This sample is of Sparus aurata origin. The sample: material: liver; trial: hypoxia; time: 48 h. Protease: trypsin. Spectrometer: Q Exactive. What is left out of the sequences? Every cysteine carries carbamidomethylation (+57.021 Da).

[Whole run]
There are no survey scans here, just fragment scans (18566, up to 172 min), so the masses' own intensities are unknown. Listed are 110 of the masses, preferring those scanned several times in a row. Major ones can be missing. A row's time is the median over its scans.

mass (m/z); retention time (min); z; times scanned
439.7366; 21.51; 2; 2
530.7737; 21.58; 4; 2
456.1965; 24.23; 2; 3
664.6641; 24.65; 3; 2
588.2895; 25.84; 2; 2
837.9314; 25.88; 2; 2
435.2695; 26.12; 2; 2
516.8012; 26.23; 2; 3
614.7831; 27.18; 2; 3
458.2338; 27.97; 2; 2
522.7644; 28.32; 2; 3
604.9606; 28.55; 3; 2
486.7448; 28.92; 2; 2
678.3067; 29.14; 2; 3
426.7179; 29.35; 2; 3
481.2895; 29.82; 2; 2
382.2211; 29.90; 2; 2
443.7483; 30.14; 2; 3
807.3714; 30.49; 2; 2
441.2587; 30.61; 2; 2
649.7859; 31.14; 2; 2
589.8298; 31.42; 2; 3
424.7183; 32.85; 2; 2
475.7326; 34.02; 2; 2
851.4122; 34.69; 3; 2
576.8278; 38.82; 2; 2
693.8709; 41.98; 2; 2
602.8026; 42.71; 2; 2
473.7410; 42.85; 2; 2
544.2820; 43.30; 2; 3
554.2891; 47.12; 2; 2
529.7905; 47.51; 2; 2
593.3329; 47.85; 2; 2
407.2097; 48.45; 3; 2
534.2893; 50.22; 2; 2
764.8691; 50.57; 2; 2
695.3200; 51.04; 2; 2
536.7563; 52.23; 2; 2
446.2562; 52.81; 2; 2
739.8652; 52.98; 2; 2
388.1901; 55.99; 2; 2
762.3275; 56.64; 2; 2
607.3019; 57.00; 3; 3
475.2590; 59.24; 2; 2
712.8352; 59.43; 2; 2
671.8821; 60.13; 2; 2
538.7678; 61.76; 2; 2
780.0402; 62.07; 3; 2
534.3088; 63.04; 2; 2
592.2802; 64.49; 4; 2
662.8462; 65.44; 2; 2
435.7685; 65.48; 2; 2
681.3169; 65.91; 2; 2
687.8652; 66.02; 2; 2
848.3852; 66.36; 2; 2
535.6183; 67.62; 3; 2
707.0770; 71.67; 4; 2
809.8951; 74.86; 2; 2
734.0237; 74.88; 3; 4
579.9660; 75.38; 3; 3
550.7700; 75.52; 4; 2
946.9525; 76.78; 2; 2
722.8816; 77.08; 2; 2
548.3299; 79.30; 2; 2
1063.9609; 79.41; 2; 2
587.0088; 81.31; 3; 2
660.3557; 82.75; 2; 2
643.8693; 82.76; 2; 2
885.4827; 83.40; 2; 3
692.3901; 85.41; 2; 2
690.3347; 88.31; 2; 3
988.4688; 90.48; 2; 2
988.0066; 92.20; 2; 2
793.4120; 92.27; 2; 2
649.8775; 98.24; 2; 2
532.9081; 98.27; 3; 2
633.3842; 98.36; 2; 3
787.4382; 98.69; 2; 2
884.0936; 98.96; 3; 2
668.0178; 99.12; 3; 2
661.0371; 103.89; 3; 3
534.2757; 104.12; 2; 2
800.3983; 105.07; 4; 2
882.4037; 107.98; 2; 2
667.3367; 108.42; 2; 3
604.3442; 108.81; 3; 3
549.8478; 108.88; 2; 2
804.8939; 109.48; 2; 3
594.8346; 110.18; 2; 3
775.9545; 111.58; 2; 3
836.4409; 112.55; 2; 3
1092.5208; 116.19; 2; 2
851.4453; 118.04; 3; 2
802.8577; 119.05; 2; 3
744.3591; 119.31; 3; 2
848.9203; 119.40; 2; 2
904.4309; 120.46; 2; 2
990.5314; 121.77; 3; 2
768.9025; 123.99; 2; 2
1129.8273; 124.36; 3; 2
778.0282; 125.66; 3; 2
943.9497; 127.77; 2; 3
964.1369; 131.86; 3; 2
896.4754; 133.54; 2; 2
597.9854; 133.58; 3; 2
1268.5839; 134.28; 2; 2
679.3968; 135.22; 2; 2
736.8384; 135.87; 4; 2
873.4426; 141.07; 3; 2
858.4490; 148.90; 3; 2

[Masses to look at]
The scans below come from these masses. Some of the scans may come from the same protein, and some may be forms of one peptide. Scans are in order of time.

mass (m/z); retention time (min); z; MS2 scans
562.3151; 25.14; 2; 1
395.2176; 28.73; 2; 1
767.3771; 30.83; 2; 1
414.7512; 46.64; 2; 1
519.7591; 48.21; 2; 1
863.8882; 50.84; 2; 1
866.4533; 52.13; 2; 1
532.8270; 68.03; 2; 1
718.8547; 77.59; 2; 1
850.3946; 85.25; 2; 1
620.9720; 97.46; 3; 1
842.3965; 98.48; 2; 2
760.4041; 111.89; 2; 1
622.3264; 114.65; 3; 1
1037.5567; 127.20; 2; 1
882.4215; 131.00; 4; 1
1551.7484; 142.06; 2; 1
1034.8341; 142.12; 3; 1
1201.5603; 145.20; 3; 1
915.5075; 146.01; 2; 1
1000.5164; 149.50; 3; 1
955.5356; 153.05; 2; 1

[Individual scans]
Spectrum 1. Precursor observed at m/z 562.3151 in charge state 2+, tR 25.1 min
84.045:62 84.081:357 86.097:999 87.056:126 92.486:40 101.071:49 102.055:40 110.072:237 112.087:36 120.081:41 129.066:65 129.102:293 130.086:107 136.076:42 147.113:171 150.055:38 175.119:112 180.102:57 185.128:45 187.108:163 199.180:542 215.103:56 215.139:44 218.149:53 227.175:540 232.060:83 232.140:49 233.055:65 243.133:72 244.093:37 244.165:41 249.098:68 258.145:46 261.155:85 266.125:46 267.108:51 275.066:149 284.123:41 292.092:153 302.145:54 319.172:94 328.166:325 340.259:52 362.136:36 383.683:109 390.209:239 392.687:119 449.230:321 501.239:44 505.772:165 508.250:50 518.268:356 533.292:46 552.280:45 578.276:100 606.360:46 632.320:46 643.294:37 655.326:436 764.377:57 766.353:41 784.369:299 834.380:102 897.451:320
Peak labels:
86.097 → imm(L/I)
199.180 → a2
227.175 → b2
655.326 → y6
518.268 → y5
328.166 → y6++
449.230 → y8++
897.451 → y8
784.369 → y7
390.209 → y4
110.072 → imm(H)
505.772 → y9++
392.687 → y7++
175.119 → y1
383.683 → y7-H2O++
319.172 → y3
243.133 → internal LE
249.098 → internal EH-H2O
84.045 → imm(E-H2O)
302.145 → y3-NH3
340.259 → b3
267.108 → internal EH
508.250 → internal LEHQ
232.140 → y2
101.071 → imm(Q)
606.360 → b5
266.125 → internal HQ
501.239 → y5-NH3
215.139 → internal LE-CO
766.353 → y7-H2O
102.055 → imm(E)
112.087 → imm(R-NH3)
Suggested sequence: LLLEHQASGR - 99%
From: PurE domain-containing protein (PAICS, A0A671TYT7)

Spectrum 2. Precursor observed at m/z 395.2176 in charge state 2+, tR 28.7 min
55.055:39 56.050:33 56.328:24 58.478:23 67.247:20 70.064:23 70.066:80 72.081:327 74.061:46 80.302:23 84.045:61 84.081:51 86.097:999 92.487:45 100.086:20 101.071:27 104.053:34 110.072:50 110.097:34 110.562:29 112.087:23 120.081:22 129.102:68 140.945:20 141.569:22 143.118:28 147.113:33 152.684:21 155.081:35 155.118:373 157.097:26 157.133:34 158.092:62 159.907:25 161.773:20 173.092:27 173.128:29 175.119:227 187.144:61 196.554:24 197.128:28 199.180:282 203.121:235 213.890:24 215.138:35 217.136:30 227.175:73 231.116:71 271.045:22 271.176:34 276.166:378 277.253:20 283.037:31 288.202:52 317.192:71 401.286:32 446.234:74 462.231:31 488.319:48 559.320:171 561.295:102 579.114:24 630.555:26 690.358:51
Peak labels:
86.097 → imm(L/I)
72.081 → imm(V)
203.121 → a2
175.119 → y1
559.320 → y5
446.234 → y4
317.192 → y3
231.116 → b2
158.092 → y1-NH3
84.045 → imm(E-H2O)
690.358 → y6
104.053 → imm(M)
112.087 → imm(R-NH3)
Suggested sequence: VMLEAAR - 98%
From: Aldehyde dehydrogenase 9 family, member A1a, tandem duplicate 1 (ALDH9A1, A0A671UY79)

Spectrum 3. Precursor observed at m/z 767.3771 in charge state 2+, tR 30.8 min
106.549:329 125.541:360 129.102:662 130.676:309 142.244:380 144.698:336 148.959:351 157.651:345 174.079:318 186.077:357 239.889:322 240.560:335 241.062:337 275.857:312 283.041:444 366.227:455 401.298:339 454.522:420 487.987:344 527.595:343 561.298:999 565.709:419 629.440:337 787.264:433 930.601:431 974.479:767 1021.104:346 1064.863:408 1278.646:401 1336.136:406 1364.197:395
Peak labels: none
Suggested sequence: unassigned

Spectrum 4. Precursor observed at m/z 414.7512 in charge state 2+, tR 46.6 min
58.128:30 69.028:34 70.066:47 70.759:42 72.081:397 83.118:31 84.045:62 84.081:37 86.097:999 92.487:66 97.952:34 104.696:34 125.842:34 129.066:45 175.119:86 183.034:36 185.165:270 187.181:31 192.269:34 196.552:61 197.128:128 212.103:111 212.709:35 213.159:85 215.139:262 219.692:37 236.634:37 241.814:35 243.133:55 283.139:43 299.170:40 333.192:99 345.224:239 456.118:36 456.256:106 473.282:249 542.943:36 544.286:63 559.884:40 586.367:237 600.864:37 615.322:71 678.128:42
Peak labels:
86.097 → imm(L/I)
215.139 → a2
473.282 → y4
345.224 → y3
586.367 → y5
456.256 → y4-NH3
175.119 → y1
84.045 → imm(E-H2O)
243.133 → b2
299.170 → internal IQG
Suggested sequence: EIIQGLR - 65%
From: glutamine--fructose-6-phosphate transaminase (isomerizing) (GFPT1, A0A671UJ77), if the peptide is right

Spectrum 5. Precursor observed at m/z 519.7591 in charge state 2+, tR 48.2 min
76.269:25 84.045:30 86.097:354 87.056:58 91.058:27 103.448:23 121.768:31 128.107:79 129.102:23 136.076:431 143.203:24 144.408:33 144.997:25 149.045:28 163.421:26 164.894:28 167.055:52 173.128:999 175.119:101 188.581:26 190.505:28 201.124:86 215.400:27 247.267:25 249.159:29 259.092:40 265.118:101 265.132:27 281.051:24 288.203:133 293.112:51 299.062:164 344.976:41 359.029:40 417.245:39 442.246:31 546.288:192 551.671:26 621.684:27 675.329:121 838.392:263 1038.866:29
Peak labels:
173.128 → a2
136.076 → imm(Y)
86.097 → imm(L/I)
838.392 → y6
546.288 → y4
288.203 → y2
675.329 → y5
265.118 → internal YE-CO
175.119 → y1
201.124 → b2
293.112 → internal YE
259.092 → internal EE
417.245 → y3
84.045 → imm(E-H2O)
265.132 → y4-NH3++
Suggested sequence: SIYEEELR - 99%
From: Cytoskeletal type II keratin 8 (A0A1S6JYS2)

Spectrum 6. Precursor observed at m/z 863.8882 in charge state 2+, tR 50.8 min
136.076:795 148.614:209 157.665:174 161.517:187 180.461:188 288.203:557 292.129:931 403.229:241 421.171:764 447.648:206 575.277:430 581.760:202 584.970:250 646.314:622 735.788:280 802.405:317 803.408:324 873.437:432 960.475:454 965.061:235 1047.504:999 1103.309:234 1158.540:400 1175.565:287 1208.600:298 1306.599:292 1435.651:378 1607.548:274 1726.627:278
Peak labels:
1047.504 → y11
292.129 → b2
136.076 → imm(Y)
421.171 → b3
646.314 → y6
288.203 → y2
960.475 → y10
873.437 → y9
575.277 → y5
1158.540 → y12-NH3
1435.651 → y14
803.408 → y8 isotope
802.405 → y8
1306.599 → y13
1175.565 → y12
403.229 → y3
Suggested sequence: YQEMQSSAGVAGDDLR - 99%
From: a variant or close relative of Cytoskeletal type II keratin 8 (A0A1S6JYS2)

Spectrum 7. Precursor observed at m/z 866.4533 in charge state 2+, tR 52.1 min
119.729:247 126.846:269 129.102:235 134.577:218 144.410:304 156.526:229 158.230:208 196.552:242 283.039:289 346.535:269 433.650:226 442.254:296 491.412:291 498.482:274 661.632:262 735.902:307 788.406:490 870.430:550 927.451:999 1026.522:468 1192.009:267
Peak labels:
927.451 → y7
788.406 → b7-NH3
129.102 → y1-H2O
Suggested sequence: KVIDTTFYNDIKM(+15.99)K - 60%
From: Apolipoprotein B (APOB, A0A671VIR8), if the peptide is right

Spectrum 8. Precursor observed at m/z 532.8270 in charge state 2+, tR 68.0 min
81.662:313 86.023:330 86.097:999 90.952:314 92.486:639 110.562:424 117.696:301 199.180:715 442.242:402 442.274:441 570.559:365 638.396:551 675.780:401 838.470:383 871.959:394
Peak labels:
86.097 → imm(L/I)
199.180 → a2
638.396 → y6
442.274 → y4
838.470 → y8
Suggested sequence: LIAEPVPGIR - 90%
From: Ubiquitin conjugating enzyme E2 N like (gene/pseudogene) (UBE2N, A0A671XIG3)

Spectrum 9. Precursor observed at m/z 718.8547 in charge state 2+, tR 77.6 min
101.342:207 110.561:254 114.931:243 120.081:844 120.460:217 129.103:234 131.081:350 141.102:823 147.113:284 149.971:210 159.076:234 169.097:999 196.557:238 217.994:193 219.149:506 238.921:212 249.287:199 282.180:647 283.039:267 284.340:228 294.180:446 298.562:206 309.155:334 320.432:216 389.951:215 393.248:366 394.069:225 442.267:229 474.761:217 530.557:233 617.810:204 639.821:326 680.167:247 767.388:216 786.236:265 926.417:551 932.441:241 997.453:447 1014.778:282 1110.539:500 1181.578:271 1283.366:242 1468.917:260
Peak labels:
120.081 → imm(F)
282.180 → internal PAL
926.417 → y8
1110.539 → y10
997.453 → y9
294.180 → y2
393.248 → y3
131.081 → a2
309.155 → b4-H2O
639.821 → y12++
147.113 → y1
1181.578 → y11
129.103 → y1-H2O
159.076 → b2
Suggested sequence: SAPALACGNAMVFK - 99%
From: Aldehyde dehydrogenase 9 family, member A1a, tandem duplicate 1 (ALDH9A1, A0A671UY79)

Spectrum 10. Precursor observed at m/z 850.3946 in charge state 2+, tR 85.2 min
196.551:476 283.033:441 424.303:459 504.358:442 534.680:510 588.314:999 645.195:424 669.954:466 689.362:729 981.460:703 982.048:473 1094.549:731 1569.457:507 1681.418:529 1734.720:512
Peak labels:
588.314 → y5
1094.549 → y9
689.362 → y6
981.460 → y8
Suggested sequence: AMQM(+15.99)QLYETPTGWK - 70%; AM(+15.99)QMQLYETPTGWK - 20%
The site of the modification is ambiguous.
From: Phosphoglucomutase 1 (efcab7, A0A671W698)

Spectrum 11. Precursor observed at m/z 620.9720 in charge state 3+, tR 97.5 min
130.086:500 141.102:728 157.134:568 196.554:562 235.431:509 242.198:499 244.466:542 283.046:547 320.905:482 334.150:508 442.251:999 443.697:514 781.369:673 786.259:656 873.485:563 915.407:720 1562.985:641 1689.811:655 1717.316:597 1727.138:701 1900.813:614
Peak labels: none
Suggested sequence: not identified

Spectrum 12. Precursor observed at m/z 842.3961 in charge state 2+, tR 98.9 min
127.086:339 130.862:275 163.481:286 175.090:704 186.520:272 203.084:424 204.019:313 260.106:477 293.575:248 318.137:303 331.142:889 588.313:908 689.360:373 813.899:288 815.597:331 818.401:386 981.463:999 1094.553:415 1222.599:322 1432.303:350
Peak labels:
981.463 → y8
588.313 → y5
331.142 → b3
175.090 → a2
260.106 → internal MQ
203.084 → b2
1094.553 → y9
818.401 → y7
689.360 → y6
1222.599 → y10
Suggested sequence: AMQMQLYETPTGWK - 99%
From: Phosphoglucomutase 1 (efcab7, A0A671W698)

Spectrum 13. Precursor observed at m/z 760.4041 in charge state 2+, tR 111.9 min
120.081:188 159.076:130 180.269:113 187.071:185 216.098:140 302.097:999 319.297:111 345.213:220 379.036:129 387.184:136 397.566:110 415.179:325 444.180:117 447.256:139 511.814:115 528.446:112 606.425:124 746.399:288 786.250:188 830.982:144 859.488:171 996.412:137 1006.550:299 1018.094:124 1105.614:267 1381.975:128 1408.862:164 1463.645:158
Peak labels:
302.097 → b3
415.179 → b4
1006.550 → y9
746.399 → y7
1105.614 → y10
345.213 → y3
120.081 → imm(F)
187.071 → b2
859.488 → y8
216.098 → internal NT
447.256 → internal VFIS
387.184 → a4
159.076 → a2
Suggested sequence: DADLVFISVNTPTK - 99%
From: UDP-glucose 6-dehydrogenase (UGDH, A0A671TG73)

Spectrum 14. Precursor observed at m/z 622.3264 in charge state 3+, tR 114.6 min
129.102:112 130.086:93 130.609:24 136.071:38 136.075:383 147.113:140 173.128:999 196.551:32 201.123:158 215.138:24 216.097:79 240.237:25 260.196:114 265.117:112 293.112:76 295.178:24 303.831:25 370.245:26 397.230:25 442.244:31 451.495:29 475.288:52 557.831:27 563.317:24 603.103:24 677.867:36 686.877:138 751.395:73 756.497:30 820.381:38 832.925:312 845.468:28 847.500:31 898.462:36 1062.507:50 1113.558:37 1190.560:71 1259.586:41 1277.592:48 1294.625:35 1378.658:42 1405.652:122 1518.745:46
Peak labels:
173.128 → a2
136.075 → imm(Y)
832.925 → y13++
201.123 → b2
147.113 → y1
686.877 → y11++
260.196 → y2
129.102 → y1-H2O
265.117 → internal YE-CO
130.086 → y1-NH3
216.097 → internal QS
293.112 → internal YE
751.395 → y12++
475.288 → y4
677.867 → y11-H2O++
845.468 → y7
557.831 → y9++
370.245 → y3-H2O
Suggested sequence: SIYEEELRELQSQIK - 99%
From: Cytoskeletal type II keratin 8 (A0A1S6JYS2)

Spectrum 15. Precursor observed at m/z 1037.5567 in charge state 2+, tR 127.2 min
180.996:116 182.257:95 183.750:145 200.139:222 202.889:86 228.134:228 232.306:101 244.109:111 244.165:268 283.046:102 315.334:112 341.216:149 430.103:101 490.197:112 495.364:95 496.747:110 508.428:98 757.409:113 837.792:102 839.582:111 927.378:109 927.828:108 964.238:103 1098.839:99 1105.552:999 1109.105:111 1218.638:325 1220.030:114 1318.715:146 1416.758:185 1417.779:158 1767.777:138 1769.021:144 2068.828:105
Peak labels:
1105.552 → y10
1218.638 → y11
228.134 → b2
200.139 → a2
341.216 → b3
757.409 → b7
Suggested sequence: NILTSEVVIPNYDVEAGLK - 90%
From: Apolipoprotein B (APOB, A0A671VIR8)

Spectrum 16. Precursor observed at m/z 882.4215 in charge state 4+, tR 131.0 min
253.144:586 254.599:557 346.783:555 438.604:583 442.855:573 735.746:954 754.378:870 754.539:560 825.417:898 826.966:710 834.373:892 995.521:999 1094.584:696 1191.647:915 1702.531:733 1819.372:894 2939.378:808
Peak labels:
995.521 → y9
1191.647 → y11
825.417 → y7
834.373 → b7
754.378 → y6
1094.584 → y10
Suggested sequence: ESGYFHIQATKPDTAGCGVNDSPVGLAAYIMEK - 60%
From: Epoxide hydrolase 1 (LOC115596303, A0A671YVR0), if the peptide is right

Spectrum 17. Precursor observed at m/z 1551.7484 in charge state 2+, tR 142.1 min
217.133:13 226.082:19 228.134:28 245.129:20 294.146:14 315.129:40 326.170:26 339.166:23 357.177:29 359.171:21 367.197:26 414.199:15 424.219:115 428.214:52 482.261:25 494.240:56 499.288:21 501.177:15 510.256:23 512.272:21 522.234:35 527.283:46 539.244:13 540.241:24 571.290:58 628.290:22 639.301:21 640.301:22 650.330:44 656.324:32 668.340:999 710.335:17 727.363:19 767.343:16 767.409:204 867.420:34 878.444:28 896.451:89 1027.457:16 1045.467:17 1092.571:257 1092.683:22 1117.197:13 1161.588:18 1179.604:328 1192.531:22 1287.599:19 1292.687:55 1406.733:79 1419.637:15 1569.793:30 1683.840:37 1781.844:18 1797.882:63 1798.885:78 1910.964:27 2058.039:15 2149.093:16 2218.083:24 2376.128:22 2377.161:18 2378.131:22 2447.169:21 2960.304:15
Peak labels:
668.340 → y6
1179.604 → y11
1092.571 → y10
767.409 → y7
424.219 → y4
896.451 → y8
1406.733 → y13
1798.885 → y16 isotope
1797.882 → y16
571.290 → y5
1292.687 → y12
428.214 → internal AENL
527.283 → b5
315.129 → internal AEN
1683.840 → y15
522.234 → internal TCFI
867.420 → b9-H2O
656.324 → b6
1569.793 → y14
357.177 → internal ENL
228.134 → internal NL
878.444 → y8-H2O
1910.964 → y17
326.170 → internal PVE
367.197 → y3
510.256 → b5-NH3
339.166 → internal ENL-H2O
1192.531 → b11
2376.128 → y21
359.171 → internal PFGG
639.301 → b6-NH3
499.288 → a5
2447.169 → y22
245.129 → internal PF
727.363 → b7
1287.599 → b12-H2O
1161.588 → y11-H2O
710.335 → b7-NH3
1045.467 → b10
1027.457 → b10-H2O
414.199 → b4
2058.039 → y18
217.133 → internal PF-CO
Suggested sequence: VAENLEAGTCFINNYNISPVEVPFGGYK - 99%
From: Aldehyde dehydrogenase 9 family, member A1a, tandem duplicate 1 (ALDH9A1, A0A671UY79)

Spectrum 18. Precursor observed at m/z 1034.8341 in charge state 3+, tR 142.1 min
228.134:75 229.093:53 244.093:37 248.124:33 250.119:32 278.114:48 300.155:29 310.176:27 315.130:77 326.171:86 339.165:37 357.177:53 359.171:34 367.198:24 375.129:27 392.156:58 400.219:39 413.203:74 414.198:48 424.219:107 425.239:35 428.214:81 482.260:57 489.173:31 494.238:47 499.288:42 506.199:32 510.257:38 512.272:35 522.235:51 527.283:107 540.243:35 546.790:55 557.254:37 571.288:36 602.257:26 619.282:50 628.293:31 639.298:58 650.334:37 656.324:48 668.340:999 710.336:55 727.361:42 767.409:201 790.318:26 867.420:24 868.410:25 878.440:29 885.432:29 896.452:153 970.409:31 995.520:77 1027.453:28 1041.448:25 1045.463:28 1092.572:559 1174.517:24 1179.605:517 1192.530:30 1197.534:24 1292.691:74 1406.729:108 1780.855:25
The same neutral mass as scan 17, at another charge and at about the same time. The peaks in common include scan 17's y5, y6, y7, y8, y10, y11, y12 and y13.
Peak labels:
668.340 → y6
1092.572 → y10
1179.605 → y11
767.409 → y7
896.452 → y8
1406.729 → y13
424.219 → y4
527.283 → b5
326.171 → internal PVE
428.214 → internal AENL
995.520 → y9
315.130 → internal AEN
228.134 → internal NL
413.203 → internal SPVE
1292.691 → y12
392.156 → internal NNY
639.298 → b6-NH3
710.336 → b7-NH3
546.790 → y10++
229.093 → internal NN
357.177 → internal ENL
522.235 → internal TCFI
656.324 → b6
278.114 → internal NY
414.198 → b4
727.361 → b7
499.288 → a5
510.257 → b5-NH3
339.165 → internal ENL-H2O
244.093 → internal EN
571.288 → y5
425.239 → internal PVEV
359.171 → internal PFGG
250.119 → internal NY-CO
506.199 → internal NNYN
1192.530 → b11
885.432 → b9
300.155 → b3
878.440 → y8-H2O
1045.463 → b10
1027.453 → b10-H2O
310.176 → y2
1780.855 → y16-NH3
868.410 → b9-NH3
1174.517 → b11-H2O
367.198 → y3
867.420 → b9-H2O
Suggested sequence: VAENLEAGTCFINNYNISPVEVPFGGYK - 99%
From: Aldehyde dehydrogenase 9 family, member A1a, tandem duplicate 1 (ALDH9A1, A0A671UY79)

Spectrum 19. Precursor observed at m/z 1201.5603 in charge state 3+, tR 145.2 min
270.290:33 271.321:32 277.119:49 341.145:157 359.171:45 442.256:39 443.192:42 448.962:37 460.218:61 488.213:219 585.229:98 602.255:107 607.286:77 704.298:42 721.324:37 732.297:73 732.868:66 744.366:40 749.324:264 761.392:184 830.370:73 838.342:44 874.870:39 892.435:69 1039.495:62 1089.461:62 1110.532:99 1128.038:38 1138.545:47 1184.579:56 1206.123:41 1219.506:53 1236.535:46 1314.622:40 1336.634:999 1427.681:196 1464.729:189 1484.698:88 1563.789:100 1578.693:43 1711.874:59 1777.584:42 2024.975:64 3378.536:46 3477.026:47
Peak labels:
1336.634 → y12
749.324 → b6
488.213 → b4
1427.681 → y25++
1464.729 → y13
761.392 → y7
341.145 → internal PNE
602.255 → internal PNEFN
1563.789 → y14
1110.532 → y10
1484.698 → y26++
732.297 → b6-NH3
892.435 → y8
732.868 → y13++
2024.975 → y18
1089.461 → b9
1039.495 → y9
460.218 → a4
1219.506 → b10-NH3
277.119 → internal EF
1236.535 → b10
359.171 → b3
1578.693 → b13
1314.622 → y23++
744.366 → y7-NH3
721.324 → a6
Suggested sequence: FPNEFNPENFLNDQGEFVKPEAFMPFSTGPR - 99%
From: Cytochrome P450 2F2-like (LOC115585903, A0A671VJE1)

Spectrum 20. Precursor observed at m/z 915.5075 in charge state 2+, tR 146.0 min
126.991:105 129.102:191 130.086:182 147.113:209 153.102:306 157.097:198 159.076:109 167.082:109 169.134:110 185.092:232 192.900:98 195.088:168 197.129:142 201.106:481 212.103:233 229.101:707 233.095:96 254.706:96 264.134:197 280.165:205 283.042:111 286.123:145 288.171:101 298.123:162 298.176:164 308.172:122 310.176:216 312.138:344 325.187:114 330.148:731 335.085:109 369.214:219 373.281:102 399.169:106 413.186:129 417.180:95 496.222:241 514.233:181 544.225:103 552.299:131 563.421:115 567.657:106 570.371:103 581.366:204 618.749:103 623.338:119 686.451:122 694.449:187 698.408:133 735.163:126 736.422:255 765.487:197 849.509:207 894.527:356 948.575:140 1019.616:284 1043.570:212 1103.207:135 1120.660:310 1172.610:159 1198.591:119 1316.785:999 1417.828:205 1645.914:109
Peak labels:
1316.785 → y12
330.148 → internal PMT
312.138 → internal PMT-H2O
1120.660 → y10
1019.616 → y9
736.422 → y6
496.222 → b5-H2O
185.092 → b2
369.214 → internal PVTA
310.176 → y2
147.113 → y1
849.509 → y7
280.165 → internal TPV-H2O
1417.828 → y13
581.366 → internal PVTAVI
157.097 → a2
264.134 → b3-H2O
129.102 → y1-H2O
130.086 → y1-NH3
514.233 → b5
298.176 → internal TPV
948.575 → y8
552.299 → y4
413.186 → b4
623.338 → y5
167.082 → b2-H2O
1645.914 → y15
417.180 → internal SPMT
Suggested sequence: PSPMTPVTAVILAEIYK - 99%
From: Aldehyde dehydrogenase 9 family, member A1a, tandem duplicate 1 (ALDH9A1, A0A671UY79)

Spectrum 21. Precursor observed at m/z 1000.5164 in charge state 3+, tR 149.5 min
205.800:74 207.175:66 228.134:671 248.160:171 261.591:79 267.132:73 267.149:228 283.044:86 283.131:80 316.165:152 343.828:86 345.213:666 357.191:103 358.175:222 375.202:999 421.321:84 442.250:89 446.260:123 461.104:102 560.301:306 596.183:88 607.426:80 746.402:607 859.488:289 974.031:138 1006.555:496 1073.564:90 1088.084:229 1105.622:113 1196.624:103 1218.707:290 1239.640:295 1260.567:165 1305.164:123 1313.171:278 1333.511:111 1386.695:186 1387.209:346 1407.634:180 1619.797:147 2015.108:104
Relative to scan 13, this peptide measures about 1479.73 Da heavier. The peaks in common include scan 13's y3, y7, y8, y9 and y10.
Peak labels:
375.202 → b3
228.134 → b2
345.213 → y3
746.402 → y7
1006.555 → y9
560.301 → y5
1239.640 → y23++
1218.707 → y11
859.488 → y8
1313.171 → y24++
1088.084 → y20++
358.175 → b3-NH3
1386.695 → y25++
248.160 → y2
974.031 → y18++
446.260 → y4
1105.622 → y10
357.191 → b3-H2O
Suggested sequence: NLFFSTDIDSAIRDADLVFISVNTPTK - 99%
From: UDP-glucose 6-dehydrogenase (UGDH, A0A671TG73)

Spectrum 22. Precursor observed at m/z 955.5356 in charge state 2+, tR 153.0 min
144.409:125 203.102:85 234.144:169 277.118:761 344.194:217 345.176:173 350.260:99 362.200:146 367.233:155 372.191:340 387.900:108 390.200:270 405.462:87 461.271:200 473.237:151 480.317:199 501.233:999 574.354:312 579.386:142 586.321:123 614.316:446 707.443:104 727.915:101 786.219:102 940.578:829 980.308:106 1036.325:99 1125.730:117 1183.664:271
Peak labels:
501.233 → b4
940.578 → y9
277.118 → internal FE
614.316 → b5
372.191 → b3
574.354 → y5
1183.664 → y11
390.200 → internal IFE
344.194 → a3
461.271 → y4
480.317 → internal PGLVL
345.176 → y3-NH3
234.144 → y2
367.233 → internal PGLV
473.237 → a4
362.200 → y3
579.386 → internal PGLVLV
586.321 → a5
Suggested sequence: (-17.03)-QIFELLDQPGLVLVQSK - 99%
From: PurE domain-containing protein (PAICS, A0A671TYT7)

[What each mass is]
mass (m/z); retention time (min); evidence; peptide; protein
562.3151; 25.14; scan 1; LLLEHQASGR; PAICS
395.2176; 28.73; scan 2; VMLEAAR; ALDH9A1
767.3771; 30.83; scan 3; unknown; -
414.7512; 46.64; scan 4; EIIQGLR (uncertain); GFPT1, if the peptide is right
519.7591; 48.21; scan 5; SIYEEELR; Cytoskeletal type II keratin 8 (A0A1S6JYS2)
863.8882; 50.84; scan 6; YQEMQSSAGVAGDDLR; a variant or close relative of Cytoskeletal type II keratin 8 (A0A1S6JYS2)
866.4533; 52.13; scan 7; KVIDTTFYNDIKM(+15.99)K (uncertain); APOB, if the peptide is right
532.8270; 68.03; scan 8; LIAEPVPGIR; UBE2N
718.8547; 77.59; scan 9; SAPALACGNAMVFK; ALDH9A1
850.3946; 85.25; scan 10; AMQM(+15.99)QLYETPTGWK (site uncertain); efcab7
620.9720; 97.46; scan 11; unknown; -
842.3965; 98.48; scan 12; AMQMQLYETPTGWK; efcab7
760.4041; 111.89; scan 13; DADLVFISVNTPTK; UGDH
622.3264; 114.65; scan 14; SIYEEELRELQSQIK; Cytoskeletal type II keratin 8 (A0A1S6JYS2)
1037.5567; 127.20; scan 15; NILTSEVVIPNYDVEAGLK; APOB
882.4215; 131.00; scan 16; ESGYFHIQATKPDTAGCGVNDSPVGLAAYIMEK (uncertain); Epoxide hydrolase 1 (A0A671YVR0), if the peptide is right
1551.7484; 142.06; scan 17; VAENLEAGTCFINNYNISPVEVPFGGYK; ALDH9A1
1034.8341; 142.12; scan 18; VAENLEAGTCFINNYNISPVEVPFGGYK; ALDH9A1
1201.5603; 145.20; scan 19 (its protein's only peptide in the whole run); FPNEFNPENFLNDQGEFVKPEAFMPFSTGPR; Cytochrome P450 2F2-like (A0A671VJE1) (rests on one peptide)
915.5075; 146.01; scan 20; PSPMTPVTAVILAEIYK; ALDH9A1
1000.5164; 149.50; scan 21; NLFFSTDIDSAIRDADLVFISVNTPTK; UGDH
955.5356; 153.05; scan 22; (-17.03)-QIFELLDQPGLVLVQSK; PAICS

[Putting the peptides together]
- Scans 1 and 22: 2 peptides of PurE domain-containing protein (PAICS, A0A671TYT7). These scans cover residues 634-650 and 872-881 of its 1039 residues.
- Scans 2, 9, 17, 18 and 20: 4 peptides of Aldehyde dehydrogenase 9 family, member A1a, tandem duplicate 1 (ALDH9A1, A0A671UY79). These scans cover residues 210-216, 301-331 and 568-595 of its 628 residues.
- Scans 5, 6 and 14: 3 peptides of Cytoskeletal type II keratin 8 (A0A1S6JYS2) or of its close relatives.
- Scans 13 and 21: 2 peptides of UDP-glucose 6-dehydrogenase (UGDH, A0A671TG73). These scans cover residues 68-94 of its 496 residues.